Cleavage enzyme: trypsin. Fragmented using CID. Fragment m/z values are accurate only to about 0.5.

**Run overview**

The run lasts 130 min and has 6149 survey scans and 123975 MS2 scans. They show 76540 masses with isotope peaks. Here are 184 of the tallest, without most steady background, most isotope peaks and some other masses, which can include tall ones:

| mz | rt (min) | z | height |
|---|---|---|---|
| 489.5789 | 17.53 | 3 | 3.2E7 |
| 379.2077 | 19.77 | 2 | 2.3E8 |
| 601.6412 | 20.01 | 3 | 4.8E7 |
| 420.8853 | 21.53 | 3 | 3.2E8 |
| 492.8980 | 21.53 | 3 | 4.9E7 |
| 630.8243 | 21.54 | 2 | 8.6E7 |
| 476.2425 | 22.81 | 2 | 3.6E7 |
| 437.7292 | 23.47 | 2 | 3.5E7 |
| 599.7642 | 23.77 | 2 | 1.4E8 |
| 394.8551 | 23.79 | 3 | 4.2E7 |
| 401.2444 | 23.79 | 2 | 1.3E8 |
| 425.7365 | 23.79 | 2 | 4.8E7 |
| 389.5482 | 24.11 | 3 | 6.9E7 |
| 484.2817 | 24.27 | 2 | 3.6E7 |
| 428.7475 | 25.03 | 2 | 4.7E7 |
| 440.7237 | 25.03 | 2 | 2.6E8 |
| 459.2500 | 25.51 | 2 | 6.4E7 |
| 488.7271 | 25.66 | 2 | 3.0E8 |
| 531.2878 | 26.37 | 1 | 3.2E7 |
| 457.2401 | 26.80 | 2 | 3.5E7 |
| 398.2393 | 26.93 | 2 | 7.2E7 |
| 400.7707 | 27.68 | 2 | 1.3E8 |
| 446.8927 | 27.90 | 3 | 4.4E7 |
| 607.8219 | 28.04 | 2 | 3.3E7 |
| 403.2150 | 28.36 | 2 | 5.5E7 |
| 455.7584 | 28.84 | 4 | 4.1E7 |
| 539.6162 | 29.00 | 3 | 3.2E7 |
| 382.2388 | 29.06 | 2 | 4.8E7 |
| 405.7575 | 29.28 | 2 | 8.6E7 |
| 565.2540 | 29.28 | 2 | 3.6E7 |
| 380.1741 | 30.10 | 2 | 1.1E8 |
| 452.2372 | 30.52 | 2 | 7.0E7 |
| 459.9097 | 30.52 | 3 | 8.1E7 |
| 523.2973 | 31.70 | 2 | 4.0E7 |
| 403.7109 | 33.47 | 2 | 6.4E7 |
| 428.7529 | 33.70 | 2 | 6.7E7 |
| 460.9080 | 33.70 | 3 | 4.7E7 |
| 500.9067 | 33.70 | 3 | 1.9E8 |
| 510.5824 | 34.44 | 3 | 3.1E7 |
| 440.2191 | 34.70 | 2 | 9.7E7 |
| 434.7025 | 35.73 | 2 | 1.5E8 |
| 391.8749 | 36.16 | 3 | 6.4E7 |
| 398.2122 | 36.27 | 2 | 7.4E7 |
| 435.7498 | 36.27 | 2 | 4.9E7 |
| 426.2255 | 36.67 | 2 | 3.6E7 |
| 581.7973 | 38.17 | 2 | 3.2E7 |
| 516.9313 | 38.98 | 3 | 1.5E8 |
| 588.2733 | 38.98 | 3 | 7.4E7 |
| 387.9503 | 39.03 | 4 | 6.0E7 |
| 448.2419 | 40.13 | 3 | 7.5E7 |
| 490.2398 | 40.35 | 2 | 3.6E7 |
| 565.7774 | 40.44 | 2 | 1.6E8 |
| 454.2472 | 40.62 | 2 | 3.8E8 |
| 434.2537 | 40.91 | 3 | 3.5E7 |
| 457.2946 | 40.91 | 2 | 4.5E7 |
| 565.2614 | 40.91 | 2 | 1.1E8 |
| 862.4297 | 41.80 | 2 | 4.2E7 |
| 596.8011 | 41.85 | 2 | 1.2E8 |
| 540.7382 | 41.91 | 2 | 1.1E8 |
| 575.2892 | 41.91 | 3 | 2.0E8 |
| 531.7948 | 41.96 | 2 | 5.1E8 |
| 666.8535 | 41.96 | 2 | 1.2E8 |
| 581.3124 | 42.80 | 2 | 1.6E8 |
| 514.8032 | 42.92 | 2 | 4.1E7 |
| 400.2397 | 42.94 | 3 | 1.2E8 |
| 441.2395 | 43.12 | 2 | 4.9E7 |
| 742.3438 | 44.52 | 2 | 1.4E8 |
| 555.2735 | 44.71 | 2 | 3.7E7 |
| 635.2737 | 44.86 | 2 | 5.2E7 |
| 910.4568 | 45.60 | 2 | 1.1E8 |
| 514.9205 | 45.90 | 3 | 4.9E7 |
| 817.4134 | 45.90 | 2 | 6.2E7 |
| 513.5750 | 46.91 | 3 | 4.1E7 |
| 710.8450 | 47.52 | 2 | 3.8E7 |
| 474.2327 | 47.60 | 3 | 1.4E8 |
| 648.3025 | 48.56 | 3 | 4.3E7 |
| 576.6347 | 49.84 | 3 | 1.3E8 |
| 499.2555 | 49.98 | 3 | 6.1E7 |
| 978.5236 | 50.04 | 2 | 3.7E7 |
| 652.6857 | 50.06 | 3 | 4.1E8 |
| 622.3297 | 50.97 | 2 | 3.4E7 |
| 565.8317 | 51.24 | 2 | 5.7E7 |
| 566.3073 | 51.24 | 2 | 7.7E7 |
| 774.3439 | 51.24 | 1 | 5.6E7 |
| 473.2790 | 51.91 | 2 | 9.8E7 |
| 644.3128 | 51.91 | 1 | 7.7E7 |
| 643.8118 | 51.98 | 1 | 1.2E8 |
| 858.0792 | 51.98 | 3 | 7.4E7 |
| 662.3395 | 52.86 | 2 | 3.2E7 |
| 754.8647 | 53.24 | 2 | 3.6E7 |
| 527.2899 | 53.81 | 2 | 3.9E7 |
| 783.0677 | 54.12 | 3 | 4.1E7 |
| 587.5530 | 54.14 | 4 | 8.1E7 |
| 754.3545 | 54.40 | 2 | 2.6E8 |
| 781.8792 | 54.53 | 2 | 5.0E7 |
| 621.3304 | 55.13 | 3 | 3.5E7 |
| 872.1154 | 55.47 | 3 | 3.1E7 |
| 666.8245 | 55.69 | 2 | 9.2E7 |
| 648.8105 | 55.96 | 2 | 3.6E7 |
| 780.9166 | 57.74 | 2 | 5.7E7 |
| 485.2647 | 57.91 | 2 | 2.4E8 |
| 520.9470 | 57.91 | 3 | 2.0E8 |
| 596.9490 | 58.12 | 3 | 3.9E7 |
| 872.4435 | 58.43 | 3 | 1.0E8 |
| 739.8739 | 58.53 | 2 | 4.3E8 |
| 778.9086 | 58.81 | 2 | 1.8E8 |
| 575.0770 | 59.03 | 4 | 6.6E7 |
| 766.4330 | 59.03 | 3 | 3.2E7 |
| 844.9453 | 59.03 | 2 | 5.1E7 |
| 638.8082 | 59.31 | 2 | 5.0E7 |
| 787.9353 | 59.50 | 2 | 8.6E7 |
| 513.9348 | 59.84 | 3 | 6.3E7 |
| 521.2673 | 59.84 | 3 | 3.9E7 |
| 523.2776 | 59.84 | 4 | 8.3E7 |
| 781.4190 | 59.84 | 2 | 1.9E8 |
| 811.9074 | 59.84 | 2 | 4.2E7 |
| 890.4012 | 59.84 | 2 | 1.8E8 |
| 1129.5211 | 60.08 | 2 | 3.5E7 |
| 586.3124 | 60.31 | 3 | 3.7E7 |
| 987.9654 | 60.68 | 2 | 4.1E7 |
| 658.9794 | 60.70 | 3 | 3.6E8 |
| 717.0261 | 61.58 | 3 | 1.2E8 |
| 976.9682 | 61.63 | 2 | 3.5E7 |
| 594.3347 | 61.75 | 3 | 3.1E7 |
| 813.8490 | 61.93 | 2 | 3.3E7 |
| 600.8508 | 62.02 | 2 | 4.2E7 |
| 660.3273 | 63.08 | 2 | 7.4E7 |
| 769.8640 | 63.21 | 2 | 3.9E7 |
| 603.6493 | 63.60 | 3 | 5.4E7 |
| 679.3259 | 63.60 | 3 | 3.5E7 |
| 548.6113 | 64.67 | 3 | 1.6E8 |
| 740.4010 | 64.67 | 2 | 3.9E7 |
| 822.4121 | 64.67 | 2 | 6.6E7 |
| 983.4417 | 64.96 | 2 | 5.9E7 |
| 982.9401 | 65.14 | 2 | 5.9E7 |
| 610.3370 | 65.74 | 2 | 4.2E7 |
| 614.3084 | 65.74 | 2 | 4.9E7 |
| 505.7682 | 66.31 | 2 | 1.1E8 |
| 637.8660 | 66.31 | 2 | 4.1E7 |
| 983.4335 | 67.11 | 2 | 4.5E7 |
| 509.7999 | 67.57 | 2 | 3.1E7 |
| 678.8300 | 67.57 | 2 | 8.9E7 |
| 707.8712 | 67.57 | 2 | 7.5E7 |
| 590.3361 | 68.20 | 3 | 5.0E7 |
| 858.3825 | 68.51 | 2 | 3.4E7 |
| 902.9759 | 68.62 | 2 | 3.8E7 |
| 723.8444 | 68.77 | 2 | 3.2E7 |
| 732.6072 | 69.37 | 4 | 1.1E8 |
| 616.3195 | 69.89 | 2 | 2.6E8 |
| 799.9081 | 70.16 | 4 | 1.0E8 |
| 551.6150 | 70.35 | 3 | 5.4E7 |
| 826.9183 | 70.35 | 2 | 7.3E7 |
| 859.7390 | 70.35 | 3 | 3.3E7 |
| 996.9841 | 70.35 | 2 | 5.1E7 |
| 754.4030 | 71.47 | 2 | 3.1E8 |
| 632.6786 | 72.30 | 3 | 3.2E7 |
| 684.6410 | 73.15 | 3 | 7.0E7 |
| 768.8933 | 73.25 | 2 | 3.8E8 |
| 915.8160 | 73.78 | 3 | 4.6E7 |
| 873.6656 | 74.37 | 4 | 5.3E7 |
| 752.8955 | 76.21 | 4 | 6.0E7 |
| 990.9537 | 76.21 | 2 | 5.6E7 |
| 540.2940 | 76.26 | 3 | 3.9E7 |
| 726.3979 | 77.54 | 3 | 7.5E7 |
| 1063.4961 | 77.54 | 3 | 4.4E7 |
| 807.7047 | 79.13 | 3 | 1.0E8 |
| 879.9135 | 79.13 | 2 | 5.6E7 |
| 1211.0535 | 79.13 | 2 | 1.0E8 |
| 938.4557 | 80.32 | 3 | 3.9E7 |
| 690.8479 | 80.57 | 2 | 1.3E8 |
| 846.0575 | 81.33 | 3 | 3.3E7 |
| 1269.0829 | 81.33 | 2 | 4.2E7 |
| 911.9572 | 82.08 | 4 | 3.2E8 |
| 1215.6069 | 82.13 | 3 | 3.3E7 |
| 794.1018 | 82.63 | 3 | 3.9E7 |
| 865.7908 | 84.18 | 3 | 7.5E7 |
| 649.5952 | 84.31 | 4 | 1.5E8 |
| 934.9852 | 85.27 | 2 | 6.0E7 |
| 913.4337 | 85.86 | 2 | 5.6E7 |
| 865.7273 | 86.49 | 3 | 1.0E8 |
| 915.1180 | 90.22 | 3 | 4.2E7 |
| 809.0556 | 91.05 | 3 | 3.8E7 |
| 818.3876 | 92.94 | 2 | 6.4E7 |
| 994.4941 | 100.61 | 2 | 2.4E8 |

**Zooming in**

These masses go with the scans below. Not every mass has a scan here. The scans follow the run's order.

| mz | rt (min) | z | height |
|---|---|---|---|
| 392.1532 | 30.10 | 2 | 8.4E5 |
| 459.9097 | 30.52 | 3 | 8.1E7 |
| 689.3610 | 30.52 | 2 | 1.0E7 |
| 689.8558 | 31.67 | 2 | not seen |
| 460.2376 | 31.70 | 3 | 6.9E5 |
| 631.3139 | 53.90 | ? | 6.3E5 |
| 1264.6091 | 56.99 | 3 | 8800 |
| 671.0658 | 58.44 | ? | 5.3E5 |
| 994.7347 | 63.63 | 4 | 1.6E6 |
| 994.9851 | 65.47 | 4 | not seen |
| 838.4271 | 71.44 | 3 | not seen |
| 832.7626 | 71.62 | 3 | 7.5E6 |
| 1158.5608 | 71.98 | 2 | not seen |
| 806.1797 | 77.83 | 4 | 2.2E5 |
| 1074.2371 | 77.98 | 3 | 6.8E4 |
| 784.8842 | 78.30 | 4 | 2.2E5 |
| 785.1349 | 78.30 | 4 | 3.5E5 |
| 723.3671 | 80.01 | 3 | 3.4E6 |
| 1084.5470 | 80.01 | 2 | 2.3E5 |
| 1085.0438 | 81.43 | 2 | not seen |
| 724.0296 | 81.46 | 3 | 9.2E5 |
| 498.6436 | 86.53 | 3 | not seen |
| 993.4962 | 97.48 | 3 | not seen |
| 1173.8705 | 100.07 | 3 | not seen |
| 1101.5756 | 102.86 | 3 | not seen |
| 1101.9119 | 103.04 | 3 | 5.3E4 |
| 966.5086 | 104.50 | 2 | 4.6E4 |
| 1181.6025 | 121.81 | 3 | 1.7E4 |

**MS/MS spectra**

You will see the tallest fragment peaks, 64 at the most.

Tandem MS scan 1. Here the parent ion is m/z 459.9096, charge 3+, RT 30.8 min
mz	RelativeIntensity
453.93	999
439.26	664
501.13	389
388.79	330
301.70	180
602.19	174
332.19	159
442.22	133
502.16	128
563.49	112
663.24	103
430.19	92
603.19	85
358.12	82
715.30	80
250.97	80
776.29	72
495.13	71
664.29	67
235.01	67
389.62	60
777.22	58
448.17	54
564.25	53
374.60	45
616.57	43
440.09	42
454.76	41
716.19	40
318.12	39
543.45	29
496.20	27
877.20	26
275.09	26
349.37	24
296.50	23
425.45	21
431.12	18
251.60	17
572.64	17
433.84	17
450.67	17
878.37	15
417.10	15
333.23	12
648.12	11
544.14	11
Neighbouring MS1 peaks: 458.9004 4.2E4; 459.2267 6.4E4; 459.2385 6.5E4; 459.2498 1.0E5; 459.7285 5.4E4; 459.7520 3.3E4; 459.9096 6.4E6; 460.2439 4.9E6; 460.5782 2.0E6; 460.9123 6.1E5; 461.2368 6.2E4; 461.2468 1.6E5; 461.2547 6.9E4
Sequence: PHPYPALTPEQK, almost certain, 99%
Fragment annotation: 453.93 -> prec-H2O+++, 439.26 -> b8++, 501.13 -> y4+, 388.79 -> b7++, 301.70 -> y5++, 602.19 -> y5+, 332.19 -> b6++ or b3+, 442.22 -> y8++, 502.16 -> y4+ isotope, 663.24 -> b6+, 430.19 -> b8-H2O++, 603.19 -> y5+ isotope, 358.12 -> y6++, 715.30 -> y6+, 250.97 -> y4++, 776.29 -> b7+, 495.13 -> b4+, 235.01 -> b2+, 716.19 -> y6+ isotope, 496.20 -> b4+ isotope, 275.09 -> y2+

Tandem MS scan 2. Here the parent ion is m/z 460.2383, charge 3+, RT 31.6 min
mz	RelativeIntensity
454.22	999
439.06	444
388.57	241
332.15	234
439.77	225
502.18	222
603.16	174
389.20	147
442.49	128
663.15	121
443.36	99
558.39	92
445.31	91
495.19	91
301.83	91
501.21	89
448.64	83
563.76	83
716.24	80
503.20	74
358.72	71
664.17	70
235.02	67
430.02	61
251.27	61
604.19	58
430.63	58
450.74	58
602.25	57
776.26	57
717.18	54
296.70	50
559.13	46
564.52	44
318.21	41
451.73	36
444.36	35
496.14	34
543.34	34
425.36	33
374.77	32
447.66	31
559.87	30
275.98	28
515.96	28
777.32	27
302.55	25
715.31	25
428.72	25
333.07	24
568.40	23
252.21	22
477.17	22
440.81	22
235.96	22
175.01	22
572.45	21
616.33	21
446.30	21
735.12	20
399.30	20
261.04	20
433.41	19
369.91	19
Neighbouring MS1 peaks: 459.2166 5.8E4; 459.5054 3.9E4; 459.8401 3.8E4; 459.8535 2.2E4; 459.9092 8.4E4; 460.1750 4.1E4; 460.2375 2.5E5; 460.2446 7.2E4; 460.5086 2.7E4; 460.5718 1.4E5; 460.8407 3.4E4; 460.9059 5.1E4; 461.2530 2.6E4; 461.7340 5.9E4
Relative to scan 1, this peptide measures about 0.99 Da heavier. Recurring here: scan 1's b2+, b4+, b6+, b7+, b7++, b8++ and y8++.
Sequence: PHPYPALTPEQ[Deamidated]K, highly likely, 95%
Fragment annotation: 454.22 -> prec-H2O+++, 439.06 -> b8++, 388.57 -> b7++, 332.15 -> b3+ or b6++, 502.18 -> y4+, 603.16 -> y5+, 442.49 -> y8++, 663.15 -> b6+, 495.19 -> b4+, 563.76 -> y10-H2O++, 716.24 -> y6+, 503.20 -> y4+ isotope, 358.72 -> y6++, 235.02 -> b2+, 604.19 -> y5+ isotope, 776.26 -> b7+, 496.14 -> b4+ isotope, 275.98 -> y2+, 777.32 -> b7+ isotope, 477.17 -> b4-H2O+

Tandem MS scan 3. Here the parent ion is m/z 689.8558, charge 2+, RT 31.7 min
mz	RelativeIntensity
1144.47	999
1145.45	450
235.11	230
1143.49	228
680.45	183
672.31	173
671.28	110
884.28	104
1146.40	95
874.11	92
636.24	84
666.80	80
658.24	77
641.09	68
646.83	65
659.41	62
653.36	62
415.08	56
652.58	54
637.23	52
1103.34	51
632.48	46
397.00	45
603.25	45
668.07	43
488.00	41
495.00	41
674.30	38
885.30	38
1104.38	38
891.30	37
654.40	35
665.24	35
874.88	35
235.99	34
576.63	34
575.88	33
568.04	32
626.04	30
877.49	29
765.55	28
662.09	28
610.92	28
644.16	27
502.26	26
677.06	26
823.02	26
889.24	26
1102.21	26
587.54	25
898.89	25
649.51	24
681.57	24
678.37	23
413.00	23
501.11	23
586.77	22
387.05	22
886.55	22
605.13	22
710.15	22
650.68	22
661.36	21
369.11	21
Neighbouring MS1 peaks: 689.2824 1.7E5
The same neutral mass as scan 2, at another charge and at about the same time. The peaks in common include that scan's b2+, b4+, y4+ and y5+.
Sequence: PHPYPALTPEQ[Deamidated]K, more likely than not, 80%
Fragment annotation: 1144.47 -> y10+, 1145.45 -> y10+ isotope, 235.11 -> b2+, 884.28 -> y8+, 1103.34 -> b10+, 603.25 -> y5+, 495.00 -> b4+, 885.30 -> y8+ isotope, 1104.38 -> b10+ isotope, 877.49 -> b8+, 502.26 -> y4+, 387.05 -> y3-H2O+

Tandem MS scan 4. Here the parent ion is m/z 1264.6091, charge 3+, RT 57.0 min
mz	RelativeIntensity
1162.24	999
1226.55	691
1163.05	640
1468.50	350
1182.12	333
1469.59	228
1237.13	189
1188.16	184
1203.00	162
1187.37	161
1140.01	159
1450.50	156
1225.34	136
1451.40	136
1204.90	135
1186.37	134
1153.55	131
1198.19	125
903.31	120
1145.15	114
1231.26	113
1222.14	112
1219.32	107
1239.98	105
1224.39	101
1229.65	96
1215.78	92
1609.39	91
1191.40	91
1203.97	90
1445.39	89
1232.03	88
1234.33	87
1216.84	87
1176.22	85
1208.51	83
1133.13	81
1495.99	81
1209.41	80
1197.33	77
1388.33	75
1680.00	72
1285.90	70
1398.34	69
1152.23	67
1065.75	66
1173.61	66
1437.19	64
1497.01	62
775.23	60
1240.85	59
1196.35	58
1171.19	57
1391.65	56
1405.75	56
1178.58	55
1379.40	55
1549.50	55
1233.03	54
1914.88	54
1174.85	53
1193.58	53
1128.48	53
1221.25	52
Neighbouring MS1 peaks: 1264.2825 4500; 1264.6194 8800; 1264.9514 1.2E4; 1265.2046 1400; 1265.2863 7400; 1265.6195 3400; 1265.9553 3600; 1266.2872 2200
Sequence: ETPSC[Carbamidomethyl]PKPVQDTQPPESPVENSEQLLQTNSGAVAR selected as M+1, about even, 45%; or ETPSC[Carbamidomethyl]PKPVQDTQPPESPVENSEQ[Deamidated]LLQTNSGAVAR, less likely, 15%; or ETPSC[Carbamidomethyl]PKPVQDTQPPESPVEN[Deamidated]SEQLLQTNSGAVAR, less likely, 10%; or ETPSC[Carbamidomethyl]PKPVQDTQ[Deamidated]PPESPVENSEQLLQTNSGAVAR, less likely, 5%
Fragment annotation for the leading candidate: 1162.24 -> y22++, 1226.55 -> y23++, 1468.50 -> b13+, 1469.59 -> b13+ isotope, 1203.00 -> b22++, 1450.50 -> b13-H2O+, 1451.40 -> b13-H2O+ isotope, 903.31 -> y9+, 1495.99 -> y28++, 1388.33 -> b25++, 1398.34 -> y26++, 775.23 -> y8+

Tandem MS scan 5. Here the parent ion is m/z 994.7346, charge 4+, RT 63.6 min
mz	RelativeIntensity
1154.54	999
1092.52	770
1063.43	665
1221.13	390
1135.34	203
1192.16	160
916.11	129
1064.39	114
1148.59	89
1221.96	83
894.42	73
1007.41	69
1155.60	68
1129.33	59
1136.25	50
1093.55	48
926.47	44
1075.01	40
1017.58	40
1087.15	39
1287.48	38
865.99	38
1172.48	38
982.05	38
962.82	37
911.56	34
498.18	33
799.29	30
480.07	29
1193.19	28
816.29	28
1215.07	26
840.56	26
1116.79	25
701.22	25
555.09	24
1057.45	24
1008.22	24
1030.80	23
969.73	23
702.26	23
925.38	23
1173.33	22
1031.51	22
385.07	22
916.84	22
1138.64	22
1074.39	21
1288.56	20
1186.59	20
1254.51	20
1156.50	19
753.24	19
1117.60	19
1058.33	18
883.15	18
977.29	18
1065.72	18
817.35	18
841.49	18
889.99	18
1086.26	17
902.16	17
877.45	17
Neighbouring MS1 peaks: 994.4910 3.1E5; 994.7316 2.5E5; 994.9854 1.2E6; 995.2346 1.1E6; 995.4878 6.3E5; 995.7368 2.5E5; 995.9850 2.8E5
Sequence: EWSLGESPAGGEEQDKQNANSQLSTLFVEKPQTGSVK, almost certain, 99%
Fragment annotation: 1154.54 -> y33+++, 1092.52 -> y31+++, 1063.43 -> y30+++, 1221.13 -> y35+++, 1135.34 -> y32+++, 1192.16 -> y34+++, 916.11 -> y17-H2O++, 1148.59 -> y33-H2O+++ or y33-NH3+++, 1017.58 -> y19++, 982.05 -> y18++, 498.18 -> b4-H2O+, 385.07 -> b3-H2O+, 1138.64 -> y21++

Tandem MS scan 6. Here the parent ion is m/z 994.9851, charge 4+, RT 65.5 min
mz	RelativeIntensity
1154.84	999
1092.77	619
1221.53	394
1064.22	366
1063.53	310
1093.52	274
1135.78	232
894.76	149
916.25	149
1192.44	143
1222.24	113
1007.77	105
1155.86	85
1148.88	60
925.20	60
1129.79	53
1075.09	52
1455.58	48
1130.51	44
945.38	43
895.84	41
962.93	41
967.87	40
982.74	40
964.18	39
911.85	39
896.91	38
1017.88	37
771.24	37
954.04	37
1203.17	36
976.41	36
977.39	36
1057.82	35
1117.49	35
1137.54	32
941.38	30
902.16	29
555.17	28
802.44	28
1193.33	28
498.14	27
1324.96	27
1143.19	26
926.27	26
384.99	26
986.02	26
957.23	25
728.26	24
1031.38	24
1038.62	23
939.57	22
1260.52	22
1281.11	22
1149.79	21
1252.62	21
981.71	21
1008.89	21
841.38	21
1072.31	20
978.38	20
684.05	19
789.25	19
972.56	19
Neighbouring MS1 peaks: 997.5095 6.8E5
Sequence: EWSLGESPAGGEEQDKQN[Deamidated]ANSQLSTLFVEKPQTGSVK, less likely, 25%; or EWSLGESPAGGEEQDKQNANSQLSTLFVEKPQTGSVK selected as M+1, less likely, 20%; or EWSLGESPAGGEEQDKQNAN[Deamidated]SQLSTLFVEKPQTGSVK, less likely, 15%; or EWSLGESPAGGEEQDKQNANSQ[Deamidated]LSTLFVEKPQTGSVK, less likely, 10%
Fragment annotation for the leading candidate: 1154.84 -> y33+++, 1092.77 -> y31+++, 1221.53 -> y35+++, 1063.53 -> y30+++, 1135.78 -> y32+++, 1192.44 -> y34+++, 1007.77 -> y28+++ or b19++, 1075.09 -> y20++, 771.24 -> b7-H2O+, 1203.17 -> y22++, 555.17 -> b5-H2O+, 498.14 -> b4-H2O+, 1324.96 -> y24++, 789.25 -> b7+

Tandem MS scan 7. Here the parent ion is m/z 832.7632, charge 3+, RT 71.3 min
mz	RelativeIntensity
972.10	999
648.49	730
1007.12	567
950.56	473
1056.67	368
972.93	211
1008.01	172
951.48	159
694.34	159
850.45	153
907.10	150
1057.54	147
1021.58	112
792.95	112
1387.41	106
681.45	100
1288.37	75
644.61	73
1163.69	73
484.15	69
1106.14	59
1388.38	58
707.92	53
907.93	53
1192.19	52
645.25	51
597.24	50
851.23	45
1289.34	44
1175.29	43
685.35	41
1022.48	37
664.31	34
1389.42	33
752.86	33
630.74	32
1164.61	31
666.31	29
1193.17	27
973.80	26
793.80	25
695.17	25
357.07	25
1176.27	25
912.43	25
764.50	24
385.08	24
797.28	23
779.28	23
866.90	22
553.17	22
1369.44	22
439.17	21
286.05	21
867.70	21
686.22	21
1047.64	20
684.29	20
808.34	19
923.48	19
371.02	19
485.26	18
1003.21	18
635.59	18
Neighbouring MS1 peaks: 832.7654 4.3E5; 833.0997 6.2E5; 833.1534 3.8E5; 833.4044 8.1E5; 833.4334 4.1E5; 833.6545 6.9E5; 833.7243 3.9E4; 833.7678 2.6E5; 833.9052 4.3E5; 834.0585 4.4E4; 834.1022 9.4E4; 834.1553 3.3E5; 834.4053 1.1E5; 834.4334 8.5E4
Sequence: IGDVVLSIDGISAQGMTHLEAQNK, almost certain, 99%
Fragment annotation: 1007.12 -> y19++, 950.56 -> y18++, 1056.67 -> y20++, 850.45 -> y16++, 907.10 -> y17++, 792.95 -> y15++, 1163.69 -> y22++, 484.15 -> b5+, 1106.14 -> y21++, 707.92 -> y13++, 1192.19 -> y23++, 597.24 -> b6+, 664.31 -> y12++, 912.43 -> b9+, 764.50 -> y14++, 385.08 -> b4+, 797.28 -> b8+, 286.05 -> b3+, 485.26 -> b5+ isotope

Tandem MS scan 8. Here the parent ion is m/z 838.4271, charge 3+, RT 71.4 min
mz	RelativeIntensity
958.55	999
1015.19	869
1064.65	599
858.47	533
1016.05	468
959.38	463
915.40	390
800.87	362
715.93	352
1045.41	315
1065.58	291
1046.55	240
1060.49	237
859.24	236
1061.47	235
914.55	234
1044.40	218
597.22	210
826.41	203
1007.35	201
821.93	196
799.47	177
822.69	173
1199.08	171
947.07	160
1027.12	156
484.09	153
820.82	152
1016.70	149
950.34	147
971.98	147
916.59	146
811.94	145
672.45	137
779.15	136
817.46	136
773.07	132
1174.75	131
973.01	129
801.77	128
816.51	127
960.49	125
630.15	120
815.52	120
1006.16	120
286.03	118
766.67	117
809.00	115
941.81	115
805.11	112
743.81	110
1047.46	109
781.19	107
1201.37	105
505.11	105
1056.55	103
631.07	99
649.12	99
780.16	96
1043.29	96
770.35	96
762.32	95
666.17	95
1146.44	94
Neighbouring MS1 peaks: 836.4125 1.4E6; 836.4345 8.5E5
Sequence: IGDVVLSIDGISAQGM[Oxidation]THLEAQNK selected as M+1, highly likely, 90%
Fragment annotation: 958.55 -> y18++, 1015.19 -> y19++, 1064.65 -> y20++, 858.47 -> y16++, 915.40 -> y17++, 800.87 -> y15++, 715.93 -> y13++, 597.22 -> b6+, 1027.12 -> b20++, 484.09 -> b5+, 672.45 -> y12++, 1174.75 -> b23-H2O++, 286.03 -> b3+

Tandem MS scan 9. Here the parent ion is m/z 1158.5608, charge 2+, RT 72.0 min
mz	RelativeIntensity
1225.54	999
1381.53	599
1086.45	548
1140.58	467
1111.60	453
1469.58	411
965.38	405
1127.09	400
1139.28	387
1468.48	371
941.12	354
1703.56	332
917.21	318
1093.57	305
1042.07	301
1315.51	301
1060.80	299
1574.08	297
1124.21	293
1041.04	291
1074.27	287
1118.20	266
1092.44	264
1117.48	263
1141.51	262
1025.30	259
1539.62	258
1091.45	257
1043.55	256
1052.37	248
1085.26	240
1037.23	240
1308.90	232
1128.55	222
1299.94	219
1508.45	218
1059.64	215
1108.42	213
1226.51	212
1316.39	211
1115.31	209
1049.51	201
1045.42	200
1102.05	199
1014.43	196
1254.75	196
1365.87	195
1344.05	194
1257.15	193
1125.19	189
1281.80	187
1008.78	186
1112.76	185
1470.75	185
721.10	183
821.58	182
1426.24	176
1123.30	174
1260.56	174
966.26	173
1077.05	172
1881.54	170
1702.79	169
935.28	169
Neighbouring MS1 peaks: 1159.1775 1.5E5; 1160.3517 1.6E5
Sequence: VQITGDYASGVTVEDFEVVC[Carbamidomethyl]K, highly likely, 90%
Fragment annotation: 1225.54 -> y10+, 1381.53 -> y12+, 1469.58 -> y13+ isotope, 1468.48 -> y13+, 917.21 -> b9-H2O+, 1124.21 -> y9+, 1074.27 -> b11-NH3+, 1025.30 -> y8+, 1539.62 -> y14+, 1091.45 -> b11+, 1226.51 -> y10+ isotope, 1125.19 -> y9+ isotope, 1702.79 -> y15+, 935.28 -> b9+

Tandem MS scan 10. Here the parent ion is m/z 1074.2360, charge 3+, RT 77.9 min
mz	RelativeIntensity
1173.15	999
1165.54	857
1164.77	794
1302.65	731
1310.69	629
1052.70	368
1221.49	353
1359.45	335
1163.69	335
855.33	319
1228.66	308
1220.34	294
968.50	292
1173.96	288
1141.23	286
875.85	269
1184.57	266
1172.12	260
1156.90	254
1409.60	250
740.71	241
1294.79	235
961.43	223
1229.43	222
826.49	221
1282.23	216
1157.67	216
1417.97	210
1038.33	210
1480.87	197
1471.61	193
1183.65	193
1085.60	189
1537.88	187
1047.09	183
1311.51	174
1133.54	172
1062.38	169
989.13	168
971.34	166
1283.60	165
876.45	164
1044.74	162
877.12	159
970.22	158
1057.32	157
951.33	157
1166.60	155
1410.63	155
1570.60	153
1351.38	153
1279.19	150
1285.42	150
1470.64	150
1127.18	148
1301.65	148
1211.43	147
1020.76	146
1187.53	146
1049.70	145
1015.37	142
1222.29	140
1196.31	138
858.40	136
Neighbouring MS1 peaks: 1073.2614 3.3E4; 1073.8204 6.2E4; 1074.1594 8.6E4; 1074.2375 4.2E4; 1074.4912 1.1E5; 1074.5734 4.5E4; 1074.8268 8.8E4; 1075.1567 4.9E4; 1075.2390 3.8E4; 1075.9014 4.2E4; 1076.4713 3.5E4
Sequence: KNIILEEGKEILVGDVGQTVDDPYTTFVK, highly likely, 90%
Fragment annotation: 855.33 -> y7+, 968.50 -> b18++ or y18-H2O++, 1184.57 -> y10+, 740.71 -> b13++, 826.49 -> b15++, 1183.65 -> b22++, 1085.60 -> y9+, 1537.88 -> b28++ or y28-H2O++, 876.45 -> b16++ or b24+++, 1470.64 -> y13+

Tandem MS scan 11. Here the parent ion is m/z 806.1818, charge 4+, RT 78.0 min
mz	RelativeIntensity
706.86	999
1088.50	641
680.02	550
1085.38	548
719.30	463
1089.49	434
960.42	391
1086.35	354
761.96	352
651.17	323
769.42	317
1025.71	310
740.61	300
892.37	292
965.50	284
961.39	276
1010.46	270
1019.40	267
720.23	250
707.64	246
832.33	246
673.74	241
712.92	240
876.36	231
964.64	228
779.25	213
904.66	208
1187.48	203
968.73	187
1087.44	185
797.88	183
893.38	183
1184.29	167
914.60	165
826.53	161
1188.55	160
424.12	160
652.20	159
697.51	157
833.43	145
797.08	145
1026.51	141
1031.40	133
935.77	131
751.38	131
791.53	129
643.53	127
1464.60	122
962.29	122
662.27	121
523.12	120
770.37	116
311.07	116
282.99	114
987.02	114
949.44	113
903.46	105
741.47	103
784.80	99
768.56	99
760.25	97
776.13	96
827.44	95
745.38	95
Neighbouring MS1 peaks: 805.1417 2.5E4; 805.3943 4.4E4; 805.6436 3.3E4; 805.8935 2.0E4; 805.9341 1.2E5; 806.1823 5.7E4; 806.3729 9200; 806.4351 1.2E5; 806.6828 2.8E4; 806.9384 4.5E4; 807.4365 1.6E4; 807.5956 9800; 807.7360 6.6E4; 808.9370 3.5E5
Sequence: KNIILEEGKEILVGDVGQTVDDPYTTFVK selected as M+1, more likely than not, 75%
Fragment annotation: 680.02 -> b19+++, 1085.38 -> y9+, 1086.35 -> y9+ isotope, 769.42 -> b14++, 1025.71 -> b9+ or b28+++, 740.61 -> b13++, 1019.40 -> b19++, 712.92 -> b20+++, 876.36 -> b16++ or b24+++, 904.66 -> b17++, 968.73 -> b18++ or y18-H2O++, 826.53 -> b15++, 751.38 -> b21+++, 643.53 -> y11++

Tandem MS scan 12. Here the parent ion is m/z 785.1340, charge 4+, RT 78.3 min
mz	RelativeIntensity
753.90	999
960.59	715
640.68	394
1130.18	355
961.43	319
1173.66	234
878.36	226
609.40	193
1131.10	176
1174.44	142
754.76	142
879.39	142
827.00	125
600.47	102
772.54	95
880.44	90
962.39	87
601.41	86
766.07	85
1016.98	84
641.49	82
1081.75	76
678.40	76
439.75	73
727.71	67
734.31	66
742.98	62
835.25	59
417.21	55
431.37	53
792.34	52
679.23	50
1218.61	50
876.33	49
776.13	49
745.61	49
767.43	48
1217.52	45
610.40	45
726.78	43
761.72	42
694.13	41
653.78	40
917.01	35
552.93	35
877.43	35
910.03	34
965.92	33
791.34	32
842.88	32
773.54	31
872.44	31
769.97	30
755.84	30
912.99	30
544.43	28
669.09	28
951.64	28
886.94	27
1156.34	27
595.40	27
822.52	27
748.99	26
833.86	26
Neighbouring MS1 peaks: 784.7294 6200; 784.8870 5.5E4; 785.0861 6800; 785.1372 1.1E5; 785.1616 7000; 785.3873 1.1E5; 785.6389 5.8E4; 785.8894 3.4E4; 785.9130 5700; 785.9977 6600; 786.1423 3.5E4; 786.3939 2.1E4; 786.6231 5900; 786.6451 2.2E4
Sequence: FRLNFLSPELPAVAEFSTNETMGHSADR selected as M+1, highly likely, 90%
Fragment annotation: 753.90 -> y21+++, 960.59 -> y18++, 640.68 -> y18+++, 1130.18 -> y21++, 1173.66 -> y22++ or b21-H2O++, 878.36 -> b7+, 609.40 -> b10++, 879.39 -> b7+ isotope, 827.00 -> y15++, 1016.98 -> y19++, 678.40 -> b5+, 417.21 -> b3+, 1218.61 -> y11+, 1217.52 -> b10+

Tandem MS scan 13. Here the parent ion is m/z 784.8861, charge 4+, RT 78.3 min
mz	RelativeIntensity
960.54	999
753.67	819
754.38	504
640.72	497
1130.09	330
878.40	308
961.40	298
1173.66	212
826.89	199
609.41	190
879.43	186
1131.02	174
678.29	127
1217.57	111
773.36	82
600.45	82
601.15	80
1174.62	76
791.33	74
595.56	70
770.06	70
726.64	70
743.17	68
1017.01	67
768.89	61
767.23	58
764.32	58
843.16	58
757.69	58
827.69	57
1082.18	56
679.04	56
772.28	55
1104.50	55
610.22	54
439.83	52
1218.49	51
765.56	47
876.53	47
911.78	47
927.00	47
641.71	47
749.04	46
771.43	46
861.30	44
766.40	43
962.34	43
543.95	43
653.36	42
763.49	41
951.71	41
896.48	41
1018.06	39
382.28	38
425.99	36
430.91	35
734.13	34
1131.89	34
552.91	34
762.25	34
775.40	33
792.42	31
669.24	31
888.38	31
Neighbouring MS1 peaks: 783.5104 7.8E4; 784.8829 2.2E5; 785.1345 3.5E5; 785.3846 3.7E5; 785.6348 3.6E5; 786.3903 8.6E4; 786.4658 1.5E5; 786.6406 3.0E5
Sequence: FRLNFLSPELPAVAEFSTNETMGHSADR, highly likely, 90%
Fragment annotation: 960.54 -> y18++, 753.67 -> y21+++, 640.72 -> y18+++, 1130.09 -> y21++, 878.40 -> b7+, 1173.66 -> y22++ or b21-H2O++, 826.89 -> y15++, 609.41 -> b10++, 879.43 -> b7+ isotope, 678.29 -> b5+, 1217.57 -> b10+, 773.36 -> b6-H2O+ or y7+, 600.45 -> b10-H2O++, 1017.01 -> y19++, 1104.50 -> b9+

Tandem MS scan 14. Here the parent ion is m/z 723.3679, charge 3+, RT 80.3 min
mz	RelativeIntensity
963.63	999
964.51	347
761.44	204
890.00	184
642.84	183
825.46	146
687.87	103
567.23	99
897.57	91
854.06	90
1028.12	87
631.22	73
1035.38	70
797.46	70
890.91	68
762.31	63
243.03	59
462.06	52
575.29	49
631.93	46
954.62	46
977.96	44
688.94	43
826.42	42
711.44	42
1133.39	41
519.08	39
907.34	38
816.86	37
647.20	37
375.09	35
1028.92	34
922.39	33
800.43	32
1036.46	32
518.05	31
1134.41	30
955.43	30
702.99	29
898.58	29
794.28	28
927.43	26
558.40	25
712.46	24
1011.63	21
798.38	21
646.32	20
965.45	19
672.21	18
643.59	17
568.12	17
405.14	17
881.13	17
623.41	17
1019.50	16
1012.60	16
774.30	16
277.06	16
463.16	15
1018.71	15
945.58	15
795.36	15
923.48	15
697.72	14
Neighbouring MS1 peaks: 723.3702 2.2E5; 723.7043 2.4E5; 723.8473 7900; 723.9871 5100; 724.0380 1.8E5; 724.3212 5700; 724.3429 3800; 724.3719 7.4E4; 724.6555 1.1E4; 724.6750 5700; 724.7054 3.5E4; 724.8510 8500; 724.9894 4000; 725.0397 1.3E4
Sequence: KIEFEQFLPMMQAISNNK, almost certain, 98%
Fragment annotation: 963.63 -> y16++, 761.44 -> y13++, 825.46 -> y14++, 567.23 -> y10++ or b9++, 897.57 -> b15++, 854.06 -> b14++, 1035.38 -> b8+, 797.46 -> b13++, 243.03 -> y2-H2O+, 462.06 -> y4+, 575.29 -> y5+, 1133.39 -> y10+, 647.20 -> b5+, 375.09 -> y3+, 922.39 -> b7+, 1134.41 -> y10+ isotope, 646.32 -> y6+, 463.16 -> y4+ isotope, 923.48 -> b7+ isotope

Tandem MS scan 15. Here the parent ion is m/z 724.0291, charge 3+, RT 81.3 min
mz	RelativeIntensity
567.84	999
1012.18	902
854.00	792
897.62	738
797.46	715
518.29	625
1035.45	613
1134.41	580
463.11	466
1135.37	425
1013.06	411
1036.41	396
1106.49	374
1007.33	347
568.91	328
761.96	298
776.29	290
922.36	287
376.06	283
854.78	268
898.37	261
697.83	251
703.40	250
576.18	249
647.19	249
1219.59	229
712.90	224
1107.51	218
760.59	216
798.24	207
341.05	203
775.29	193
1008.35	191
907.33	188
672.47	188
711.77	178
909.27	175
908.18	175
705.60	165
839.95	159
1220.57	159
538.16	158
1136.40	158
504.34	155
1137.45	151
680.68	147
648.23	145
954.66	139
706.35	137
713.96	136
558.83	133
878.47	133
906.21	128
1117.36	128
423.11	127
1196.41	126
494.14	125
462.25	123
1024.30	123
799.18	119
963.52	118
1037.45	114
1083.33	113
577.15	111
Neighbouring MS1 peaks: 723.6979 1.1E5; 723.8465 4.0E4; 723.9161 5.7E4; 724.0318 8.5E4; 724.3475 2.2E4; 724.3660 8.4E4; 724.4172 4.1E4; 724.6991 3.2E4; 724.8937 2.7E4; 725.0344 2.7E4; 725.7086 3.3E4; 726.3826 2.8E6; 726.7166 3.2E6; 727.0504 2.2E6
Sequence: KIEFEQFLPMMQAISNN[Deamidated]K selected as M+1, highly likely, 90%
Fragment annotation: 567.84 -> y10++, 1012.18 -> b17++, 854.00 -> b14++, 897.62 -> b15++, 797.46 -> b13++, 518.29 -> b8++ or b4+, 1035.45 -> b8+, 1134.41 -> y10+, 463.11 -> y4+, 1135.37 -> y10+ isotope, 1036.41 -> b8+ isotope, 761.96 -> y13++ or b12++, 922.36 -> b7+, 376.06 -> y3+, 697.83 -> y12++ or b11++, 576.18 -> y5+, 647.19 -> y6+ or b5+, 775.29 -> y7+ or b6+, 954.66 -> b16++, 906.21 -> y8+, 1117.36 -> y10-NH3+, 577.15 -> y5+ isotope

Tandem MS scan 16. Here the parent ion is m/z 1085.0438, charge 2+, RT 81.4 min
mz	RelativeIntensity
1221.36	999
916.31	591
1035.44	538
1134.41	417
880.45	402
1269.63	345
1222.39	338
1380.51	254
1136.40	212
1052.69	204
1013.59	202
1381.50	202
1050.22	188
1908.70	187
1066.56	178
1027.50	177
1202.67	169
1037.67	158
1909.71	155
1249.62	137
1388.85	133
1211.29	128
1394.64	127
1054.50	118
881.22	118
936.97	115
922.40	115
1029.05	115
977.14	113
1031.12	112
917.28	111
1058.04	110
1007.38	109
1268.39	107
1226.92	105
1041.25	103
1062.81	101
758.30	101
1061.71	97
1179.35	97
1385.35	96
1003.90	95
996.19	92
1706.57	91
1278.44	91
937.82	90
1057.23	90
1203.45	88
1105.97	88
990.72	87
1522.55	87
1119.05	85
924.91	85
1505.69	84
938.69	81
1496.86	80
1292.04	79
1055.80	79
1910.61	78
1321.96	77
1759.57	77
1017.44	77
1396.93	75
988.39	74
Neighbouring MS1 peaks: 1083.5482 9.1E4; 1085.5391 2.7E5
Sequence: KIEFEQFLPMMQAISN[Deamidated]NK, about even, 45%; or KIEFEQFLPMMQAISNN[Deamidated]K, less likely, 15%; or KIEFEQFLPMMQ[Deamidated]AISNNK, less likely, 5%
Too few site-determining ions to place the modification firmly.
Fragment annotation for the leading candidate: 1035.44 -> b8+, 1134.41 -> y10+, 1394.64 -> y12+ or b11+, 922.40 -> b7+, 758.30 -> b6-NH3+ or y7-NH3+, 1522.55 -> y13+ or b12+, 1505.69 -> b12-NH3+ or y13-NH3+, 1017.44 -> b8-H2O+

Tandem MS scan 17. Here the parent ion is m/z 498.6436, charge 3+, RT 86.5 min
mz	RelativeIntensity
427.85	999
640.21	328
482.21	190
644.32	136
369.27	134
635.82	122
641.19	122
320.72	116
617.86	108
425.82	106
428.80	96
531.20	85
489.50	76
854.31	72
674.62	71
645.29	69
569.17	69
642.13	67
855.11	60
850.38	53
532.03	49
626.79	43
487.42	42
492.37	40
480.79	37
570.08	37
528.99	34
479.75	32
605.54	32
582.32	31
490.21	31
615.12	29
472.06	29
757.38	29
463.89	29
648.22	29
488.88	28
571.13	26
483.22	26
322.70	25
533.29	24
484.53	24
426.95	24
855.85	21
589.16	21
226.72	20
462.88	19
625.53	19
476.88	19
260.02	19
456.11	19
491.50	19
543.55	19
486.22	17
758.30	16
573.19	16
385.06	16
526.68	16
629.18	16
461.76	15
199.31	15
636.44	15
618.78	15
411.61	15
Sequence: PQVMLAPLISIALK, almost certain, 99%
Fragment annotation: 427.85 -> y8++, 640.21 -> b6+, 482.21 -> b9++, 644.32 -> y6+, 369.27 -> b7++, 641.19 -> b6+ isotope, 320.72 -> b6++, 617.86 -> b12++, 425.82 -> b8++, 531.20 -> y5+, 645.29 -> y6+ isotope, 569.17 -> b5+, 850.38 -> b8+, 582.32 -> b11++, 757.38 -> y7+, 758.30 -> y7+ isotope

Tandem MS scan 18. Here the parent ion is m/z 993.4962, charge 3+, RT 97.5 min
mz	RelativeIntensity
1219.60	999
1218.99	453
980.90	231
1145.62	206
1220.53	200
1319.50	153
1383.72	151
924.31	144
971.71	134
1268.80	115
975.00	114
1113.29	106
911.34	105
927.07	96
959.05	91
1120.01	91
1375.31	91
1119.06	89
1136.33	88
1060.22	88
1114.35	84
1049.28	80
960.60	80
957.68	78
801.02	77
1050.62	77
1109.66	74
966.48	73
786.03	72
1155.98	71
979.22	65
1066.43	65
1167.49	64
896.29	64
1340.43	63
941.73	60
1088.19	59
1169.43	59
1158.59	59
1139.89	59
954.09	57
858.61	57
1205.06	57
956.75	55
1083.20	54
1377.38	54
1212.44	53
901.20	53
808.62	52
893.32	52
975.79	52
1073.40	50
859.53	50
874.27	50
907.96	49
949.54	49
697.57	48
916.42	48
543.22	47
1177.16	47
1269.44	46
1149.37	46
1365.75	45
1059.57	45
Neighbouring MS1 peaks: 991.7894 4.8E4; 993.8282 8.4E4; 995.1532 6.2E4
Sequence: VLETVFDDVIM[Oxidation]VDVLDSGDSAHLTLMK, about even, 50%; or VLETVFDDVIMVDVLDSGDSAHLTLM[Oxidation]K, about even, 40%
Too few site-determining ions to place the modification firmly.
Fragment annotation for the leading candidate: 1218.99 -> y22++, 980.90 -> y18++, 1145.62 -> y21++, 1319.50 -> y24++, 1383.72 -> y25++, 924.31 -> y17++, 1268.80 -> y23++, 1119.06 -> b21++, 1088.19 -> y20++, 954.09 -> b17++

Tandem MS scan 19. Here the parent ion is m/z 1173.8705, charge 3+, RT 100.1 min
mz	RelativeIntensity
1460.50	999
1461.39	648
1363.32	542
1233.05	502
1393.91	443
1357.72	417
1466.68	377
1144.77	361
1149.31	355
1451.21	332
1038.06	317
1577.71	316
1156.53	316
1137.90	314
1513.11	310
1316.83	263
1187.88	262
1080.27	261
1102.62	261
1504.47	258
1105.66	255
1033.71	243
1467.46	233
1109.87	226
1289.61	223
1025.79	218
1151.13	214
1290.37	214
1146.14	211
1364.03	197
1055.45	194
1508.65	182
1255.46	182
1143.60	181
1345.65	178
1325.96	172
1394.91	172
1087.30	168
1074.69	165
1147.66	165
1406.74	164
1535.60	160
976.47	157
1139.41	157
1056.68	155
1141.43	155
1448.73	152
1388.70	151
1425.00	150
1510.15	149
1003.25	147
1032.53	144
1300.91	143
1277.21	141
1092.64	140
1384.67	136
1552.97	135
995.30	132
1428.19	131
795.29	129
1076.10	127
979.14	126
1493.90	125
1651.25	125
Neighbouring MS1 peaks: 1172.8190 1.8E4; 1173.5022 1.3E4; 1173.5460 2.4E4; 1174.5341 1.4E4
Sequence: FAFEEGLFLMADEVYQDNVYAEGSQFHSFK selected as M+1, about even, 50%; or FAFEEGLFLMADEVYQDN[Deamidated]VYAEGSQFHSFK, less likely, 5%
The extra dalton could be deamidation or an isotope peak.
Fragment annotation for the leading candidate: 1363.32 -> y23++, 1233.05 -> y21++, 1513.11 -> y26++, 1289.61 -> y22++, 1074.69 -> y18++

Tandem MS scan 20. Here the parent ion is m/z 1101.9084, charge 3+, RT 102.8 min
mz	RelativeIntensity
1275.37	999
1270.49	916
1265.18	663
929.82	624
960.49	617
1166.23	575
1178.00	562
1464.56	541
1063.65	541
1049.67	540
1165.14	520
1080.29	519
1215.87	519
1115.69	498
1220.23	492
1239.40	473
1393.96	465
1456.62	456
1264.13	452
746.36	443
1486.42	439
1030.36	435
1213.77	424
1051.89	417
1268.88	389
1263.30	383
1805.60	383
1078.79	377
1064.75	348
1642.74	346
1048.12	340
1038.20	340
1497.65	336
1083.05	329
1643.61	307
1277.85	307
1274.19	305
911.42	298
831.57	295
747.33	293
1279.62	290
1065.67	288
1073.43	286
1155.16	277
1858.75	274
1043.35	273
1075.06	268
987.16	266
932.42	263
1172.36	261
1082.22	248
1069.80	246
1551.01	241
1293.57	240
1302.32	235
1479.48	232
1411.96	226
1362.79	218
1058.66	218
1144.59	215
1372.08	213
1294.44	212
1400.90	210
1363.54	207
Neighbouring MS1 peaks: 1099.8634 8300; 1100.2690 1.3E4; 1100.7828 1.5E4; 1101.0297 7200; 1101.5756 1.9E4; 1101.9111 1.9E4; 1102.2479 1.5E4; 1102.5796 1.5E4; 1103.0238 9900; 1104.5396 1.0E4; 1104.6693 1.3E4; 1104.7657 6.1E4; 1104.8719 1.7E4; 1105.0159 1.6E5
Sequence: LVYPPFFMGLGASVYYPQQAITIAQITGEK selected as M+1, about even, 55%; or LVYPPFFMGLGASVYYPQQ[Deamidated]AITIAQITGEK, less likely, 20%; or LVYPPFFMGLGASVYYPQ[Deamidated]QAITIAQITGEK, less likely, 15%
Fragment annotation for the leading candidate: 960.49 -> y9+, 1464.56 -> y27++, 1080.29 -> b19++, 1115.69 -> b20++, 1220.23 -> y23++, 746.36 -> y7+, 1213.77 -> b22-H2O++, 1642.74 -> b15+, 1497.65 -> y14+, 1643.61 -> b15+ isotope, 1279.62 -> b23++, 1073.43 -> y10+, 1172.36 -> b21++, 1069.80 -> y20++, 1293.57 -> b12+ or y24++, 1362.79 -> b13-H2O+, 1144.59 -> y11+, 1400.90 -> y13+

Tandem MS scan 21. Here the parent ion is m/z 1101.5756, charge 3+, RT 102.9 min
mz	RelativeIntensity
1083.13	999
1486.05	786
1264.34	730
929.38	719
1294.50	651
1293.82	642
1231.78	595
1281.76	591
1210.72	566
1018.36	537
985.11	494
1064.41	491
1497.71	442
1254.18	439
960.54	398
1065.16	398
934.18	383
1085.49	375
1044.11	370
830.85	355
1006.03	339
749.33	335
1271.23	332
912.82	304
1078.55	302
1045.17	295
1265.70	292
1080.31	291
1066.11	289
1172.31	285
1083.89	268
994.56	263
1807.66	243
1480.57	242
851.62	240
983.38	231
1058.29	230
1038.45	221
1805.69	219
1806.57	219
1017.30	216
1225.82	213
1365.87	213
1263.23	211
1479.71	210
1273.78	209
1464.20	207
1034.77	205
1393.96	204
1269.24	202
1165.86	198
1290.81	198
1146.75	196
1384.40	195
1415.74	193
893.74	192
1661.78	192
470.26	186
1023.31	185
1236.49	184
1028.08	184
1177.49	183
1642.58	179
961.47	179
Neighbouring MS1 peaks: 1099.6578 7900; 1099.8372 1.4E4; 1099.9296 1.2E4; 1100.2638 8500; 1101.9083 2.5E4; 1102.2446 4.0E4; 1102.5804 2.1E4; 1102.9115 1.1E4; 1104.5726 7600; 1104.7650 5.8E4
Sequence: LVYPPFFMGLGASVYYPQQAITIAQITGEK, highly likely, 90%
Fragment annotation: 1486.05 -> b27++, 1293.82 -> y24++ or b12+, 1497.71 -> y14+, 960.54 -> y9+, 830.85 -> y15++, 1006.03 -> y18++, 749.33 -> y14++, 912.82 -> y16++, 1265.70 -> a12+, 1080.31 -> b19++, 1172.31 -> b21++, 1479.71 -> b14+, 1464.20 -> y27++, 1165.86 -> b10+, 1415.74 -> y26++, 961.47 -> y9+ isotope

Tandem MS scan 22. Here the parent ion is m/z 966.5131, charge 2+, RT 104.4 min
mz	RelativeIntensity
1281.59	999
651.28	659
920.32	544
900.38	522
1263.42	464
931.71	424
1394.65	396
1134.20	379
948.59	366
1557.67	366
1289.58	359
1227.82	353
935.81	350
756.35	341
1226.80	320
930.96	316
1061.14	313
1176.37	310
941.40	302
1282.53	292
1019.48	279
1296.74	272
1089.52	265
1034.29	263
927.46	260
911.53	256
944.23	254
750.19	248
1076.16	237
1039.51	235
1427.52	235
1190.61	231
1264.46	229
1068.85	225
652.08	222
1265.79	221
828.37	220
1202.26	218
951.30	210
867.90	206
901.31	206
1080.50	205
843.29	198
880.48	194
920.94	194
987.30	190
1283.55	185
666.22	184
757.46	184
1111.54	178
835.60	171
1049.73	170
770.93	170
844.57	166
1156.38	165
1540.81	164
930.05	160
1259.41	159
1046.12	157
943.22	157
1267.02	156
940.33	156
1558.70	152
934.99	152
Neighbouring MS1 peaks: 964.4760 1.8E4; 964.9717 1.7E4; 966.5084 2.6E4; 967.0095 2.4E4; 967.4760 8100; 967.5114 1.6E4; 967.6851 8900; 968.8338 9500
Sequence: FDLGPLLSEPLVLYNQN, more likely than not, 70%
Fragment annotation: 1281.59 -> b12+, 651.28 -> y5+, 1394.65 -> b13+, 1557.67 -> b14+, 1289.58 -> y11+, 756.35 -> b7+, 1176.37 -> y10+, 1282.53 -> b12+ isotope, 1089.52 -> y9+, 750.19 -> y6+, 652.08 -> y5+ isotope, 843.29 -> b8+, 757.46 -> b7+ isotope, 1558.70 -> b14+ isotope

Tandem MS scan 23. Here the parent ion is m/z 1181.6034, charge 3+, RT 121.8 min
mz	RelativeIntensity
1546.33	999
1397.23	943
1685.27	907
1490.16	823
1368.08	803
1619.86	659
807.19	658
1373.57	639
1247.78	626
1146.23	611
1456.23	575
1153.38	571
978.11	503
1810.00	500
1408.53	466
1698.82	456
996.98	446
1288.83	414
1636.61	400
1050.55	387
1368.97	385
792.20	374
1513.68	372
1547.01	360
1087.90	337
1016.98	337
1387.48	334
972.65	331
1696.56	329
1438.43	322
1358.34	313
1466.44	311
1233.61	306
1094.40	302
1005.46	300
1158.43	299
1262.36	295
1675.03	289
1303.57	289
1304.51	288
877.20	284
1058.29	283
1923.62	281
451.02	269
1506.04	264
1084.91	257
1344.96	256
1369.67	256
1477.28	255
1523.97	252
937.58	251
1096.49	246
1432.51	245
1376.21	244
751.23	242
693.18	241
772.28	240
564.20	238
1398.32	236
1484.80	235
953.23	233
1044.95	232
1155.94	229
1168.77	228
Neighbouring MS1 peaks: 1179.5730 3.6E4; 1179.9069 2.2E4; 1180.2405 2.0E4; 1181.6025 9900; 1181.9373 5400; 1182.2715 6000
Sequence: NLIQLYAAIETSHEIILFMEYIEGGELFER selected as M+1, less likely, 15%; or MTHEEHHAAKTLGIGKAIAVLTSGGDAQGMNAAVR, less likely, 10%
Fragment annotation for the leading candidate: 1546.33 -> b27++, 1490.16 -> b26++, 1368.08 -> b23++, 1619.86 -> y13+ or b28++, 807.19 -> y7+, 1810.00 -> b16+, 1303.57 -> b22++, 451.02 -> y3+, 693.18 -> y5+, 564.20 -> y4+, 953.23 -> b17-H2O++, 1044.95 -> y17++

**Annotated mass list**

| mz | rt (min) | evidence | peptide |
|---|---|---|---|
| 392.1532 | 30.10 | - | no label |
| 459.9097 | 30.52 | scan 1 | PHPYPALTPEQK |
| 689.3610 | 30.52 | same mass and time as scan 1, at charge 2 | PHPYPALTPEQK |
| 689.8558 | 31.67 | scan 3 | PHPYPALTPEQ[Deamidated]K (uncertain) |
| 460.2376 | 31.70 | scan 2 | PHPYPALTPEQ[Deamidated]K |
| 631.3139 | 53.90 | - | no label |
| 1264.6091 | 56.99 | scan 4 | ETPSC[Carbamidomethyl]PKPVQDTQPPESPVENSEQLLQTNSGAVAR selected as M+1 (only a guess) |
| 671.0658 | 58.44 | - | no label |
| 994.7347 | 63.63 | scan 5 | EWSLGESPAGGEEQDKQNANSQLSTLFVEKPQTGSVK |
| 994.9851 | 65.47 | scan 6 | EWSLGESPAGGEEQDKQN[Deamidated]ANSQLSTLFVEKPQTGSVK (only a guess) |
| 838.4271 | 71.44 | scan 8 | IGDVVLSIDGISAQGM[Oxidation]THLEAQNK selected as M+1 |
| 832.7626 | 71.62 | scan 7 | IGDVVLSIDGISAQGMTHLEAQNK |
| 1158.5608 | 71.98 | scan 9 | VQITGDYASGVTVEDFEVVC[Carbamidomethyl]K |
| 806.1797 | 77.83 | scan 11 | KNIILEEGKEILVGDVGQTVDDPYTTFVK selected as M+1 (uncertain) |
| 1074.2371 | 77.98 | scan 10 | KNIILEEGKEILVGDVGQTVDDPYTTFVK |
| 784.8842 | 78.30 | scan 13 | FRLNFLSPELPAVAEFSTNETMGHSADR |
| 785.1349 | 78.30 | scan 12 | FRLNFLSPELPAVAEFSTNETMGHSADR selected as M+1 |
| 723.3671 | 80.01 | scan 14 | KIEFEQFLPMMQAISNNK |
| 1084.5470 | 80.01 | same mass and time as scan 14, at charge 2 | KIEFEQFLPMMQAISNNK |
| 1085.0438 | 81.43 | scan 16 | KIEFEQFLPMMQAISN[Deamidated]NK (only a guess) |
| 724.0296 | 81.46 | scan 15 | KIEFEQFLPMMQAISNN[Deamidated]K selected as M+1 |
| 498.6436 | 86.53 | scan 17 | PQVMLAPLISIALK |
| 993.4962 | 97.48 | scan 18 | VLETVFDDVIM[Oxidation]VDVLDSGDSAHLTLMK (site uncertain) |
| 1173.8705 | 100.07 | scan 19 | FAFEEGLFLMADEVYQDNVYAEGSQFHSFK selected as M+1 (uncertain) |
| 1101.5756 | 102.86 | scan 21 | LVYPPFFMGLGASVYYPQQAITIAQITGEK |
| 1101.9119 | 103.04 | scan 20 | LVYPPFFMGLGASVYYPQQAITIAQITGEK selected as M+1 (modification uncertain) |
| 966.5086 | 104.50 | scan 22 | FDLGPLLSEPLVLYNQN (uncertain) |
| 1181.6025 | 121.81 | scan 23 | NLIQLYAAIETSHEIILFMEYIEGGELFER selected as M+1 (only a guess) |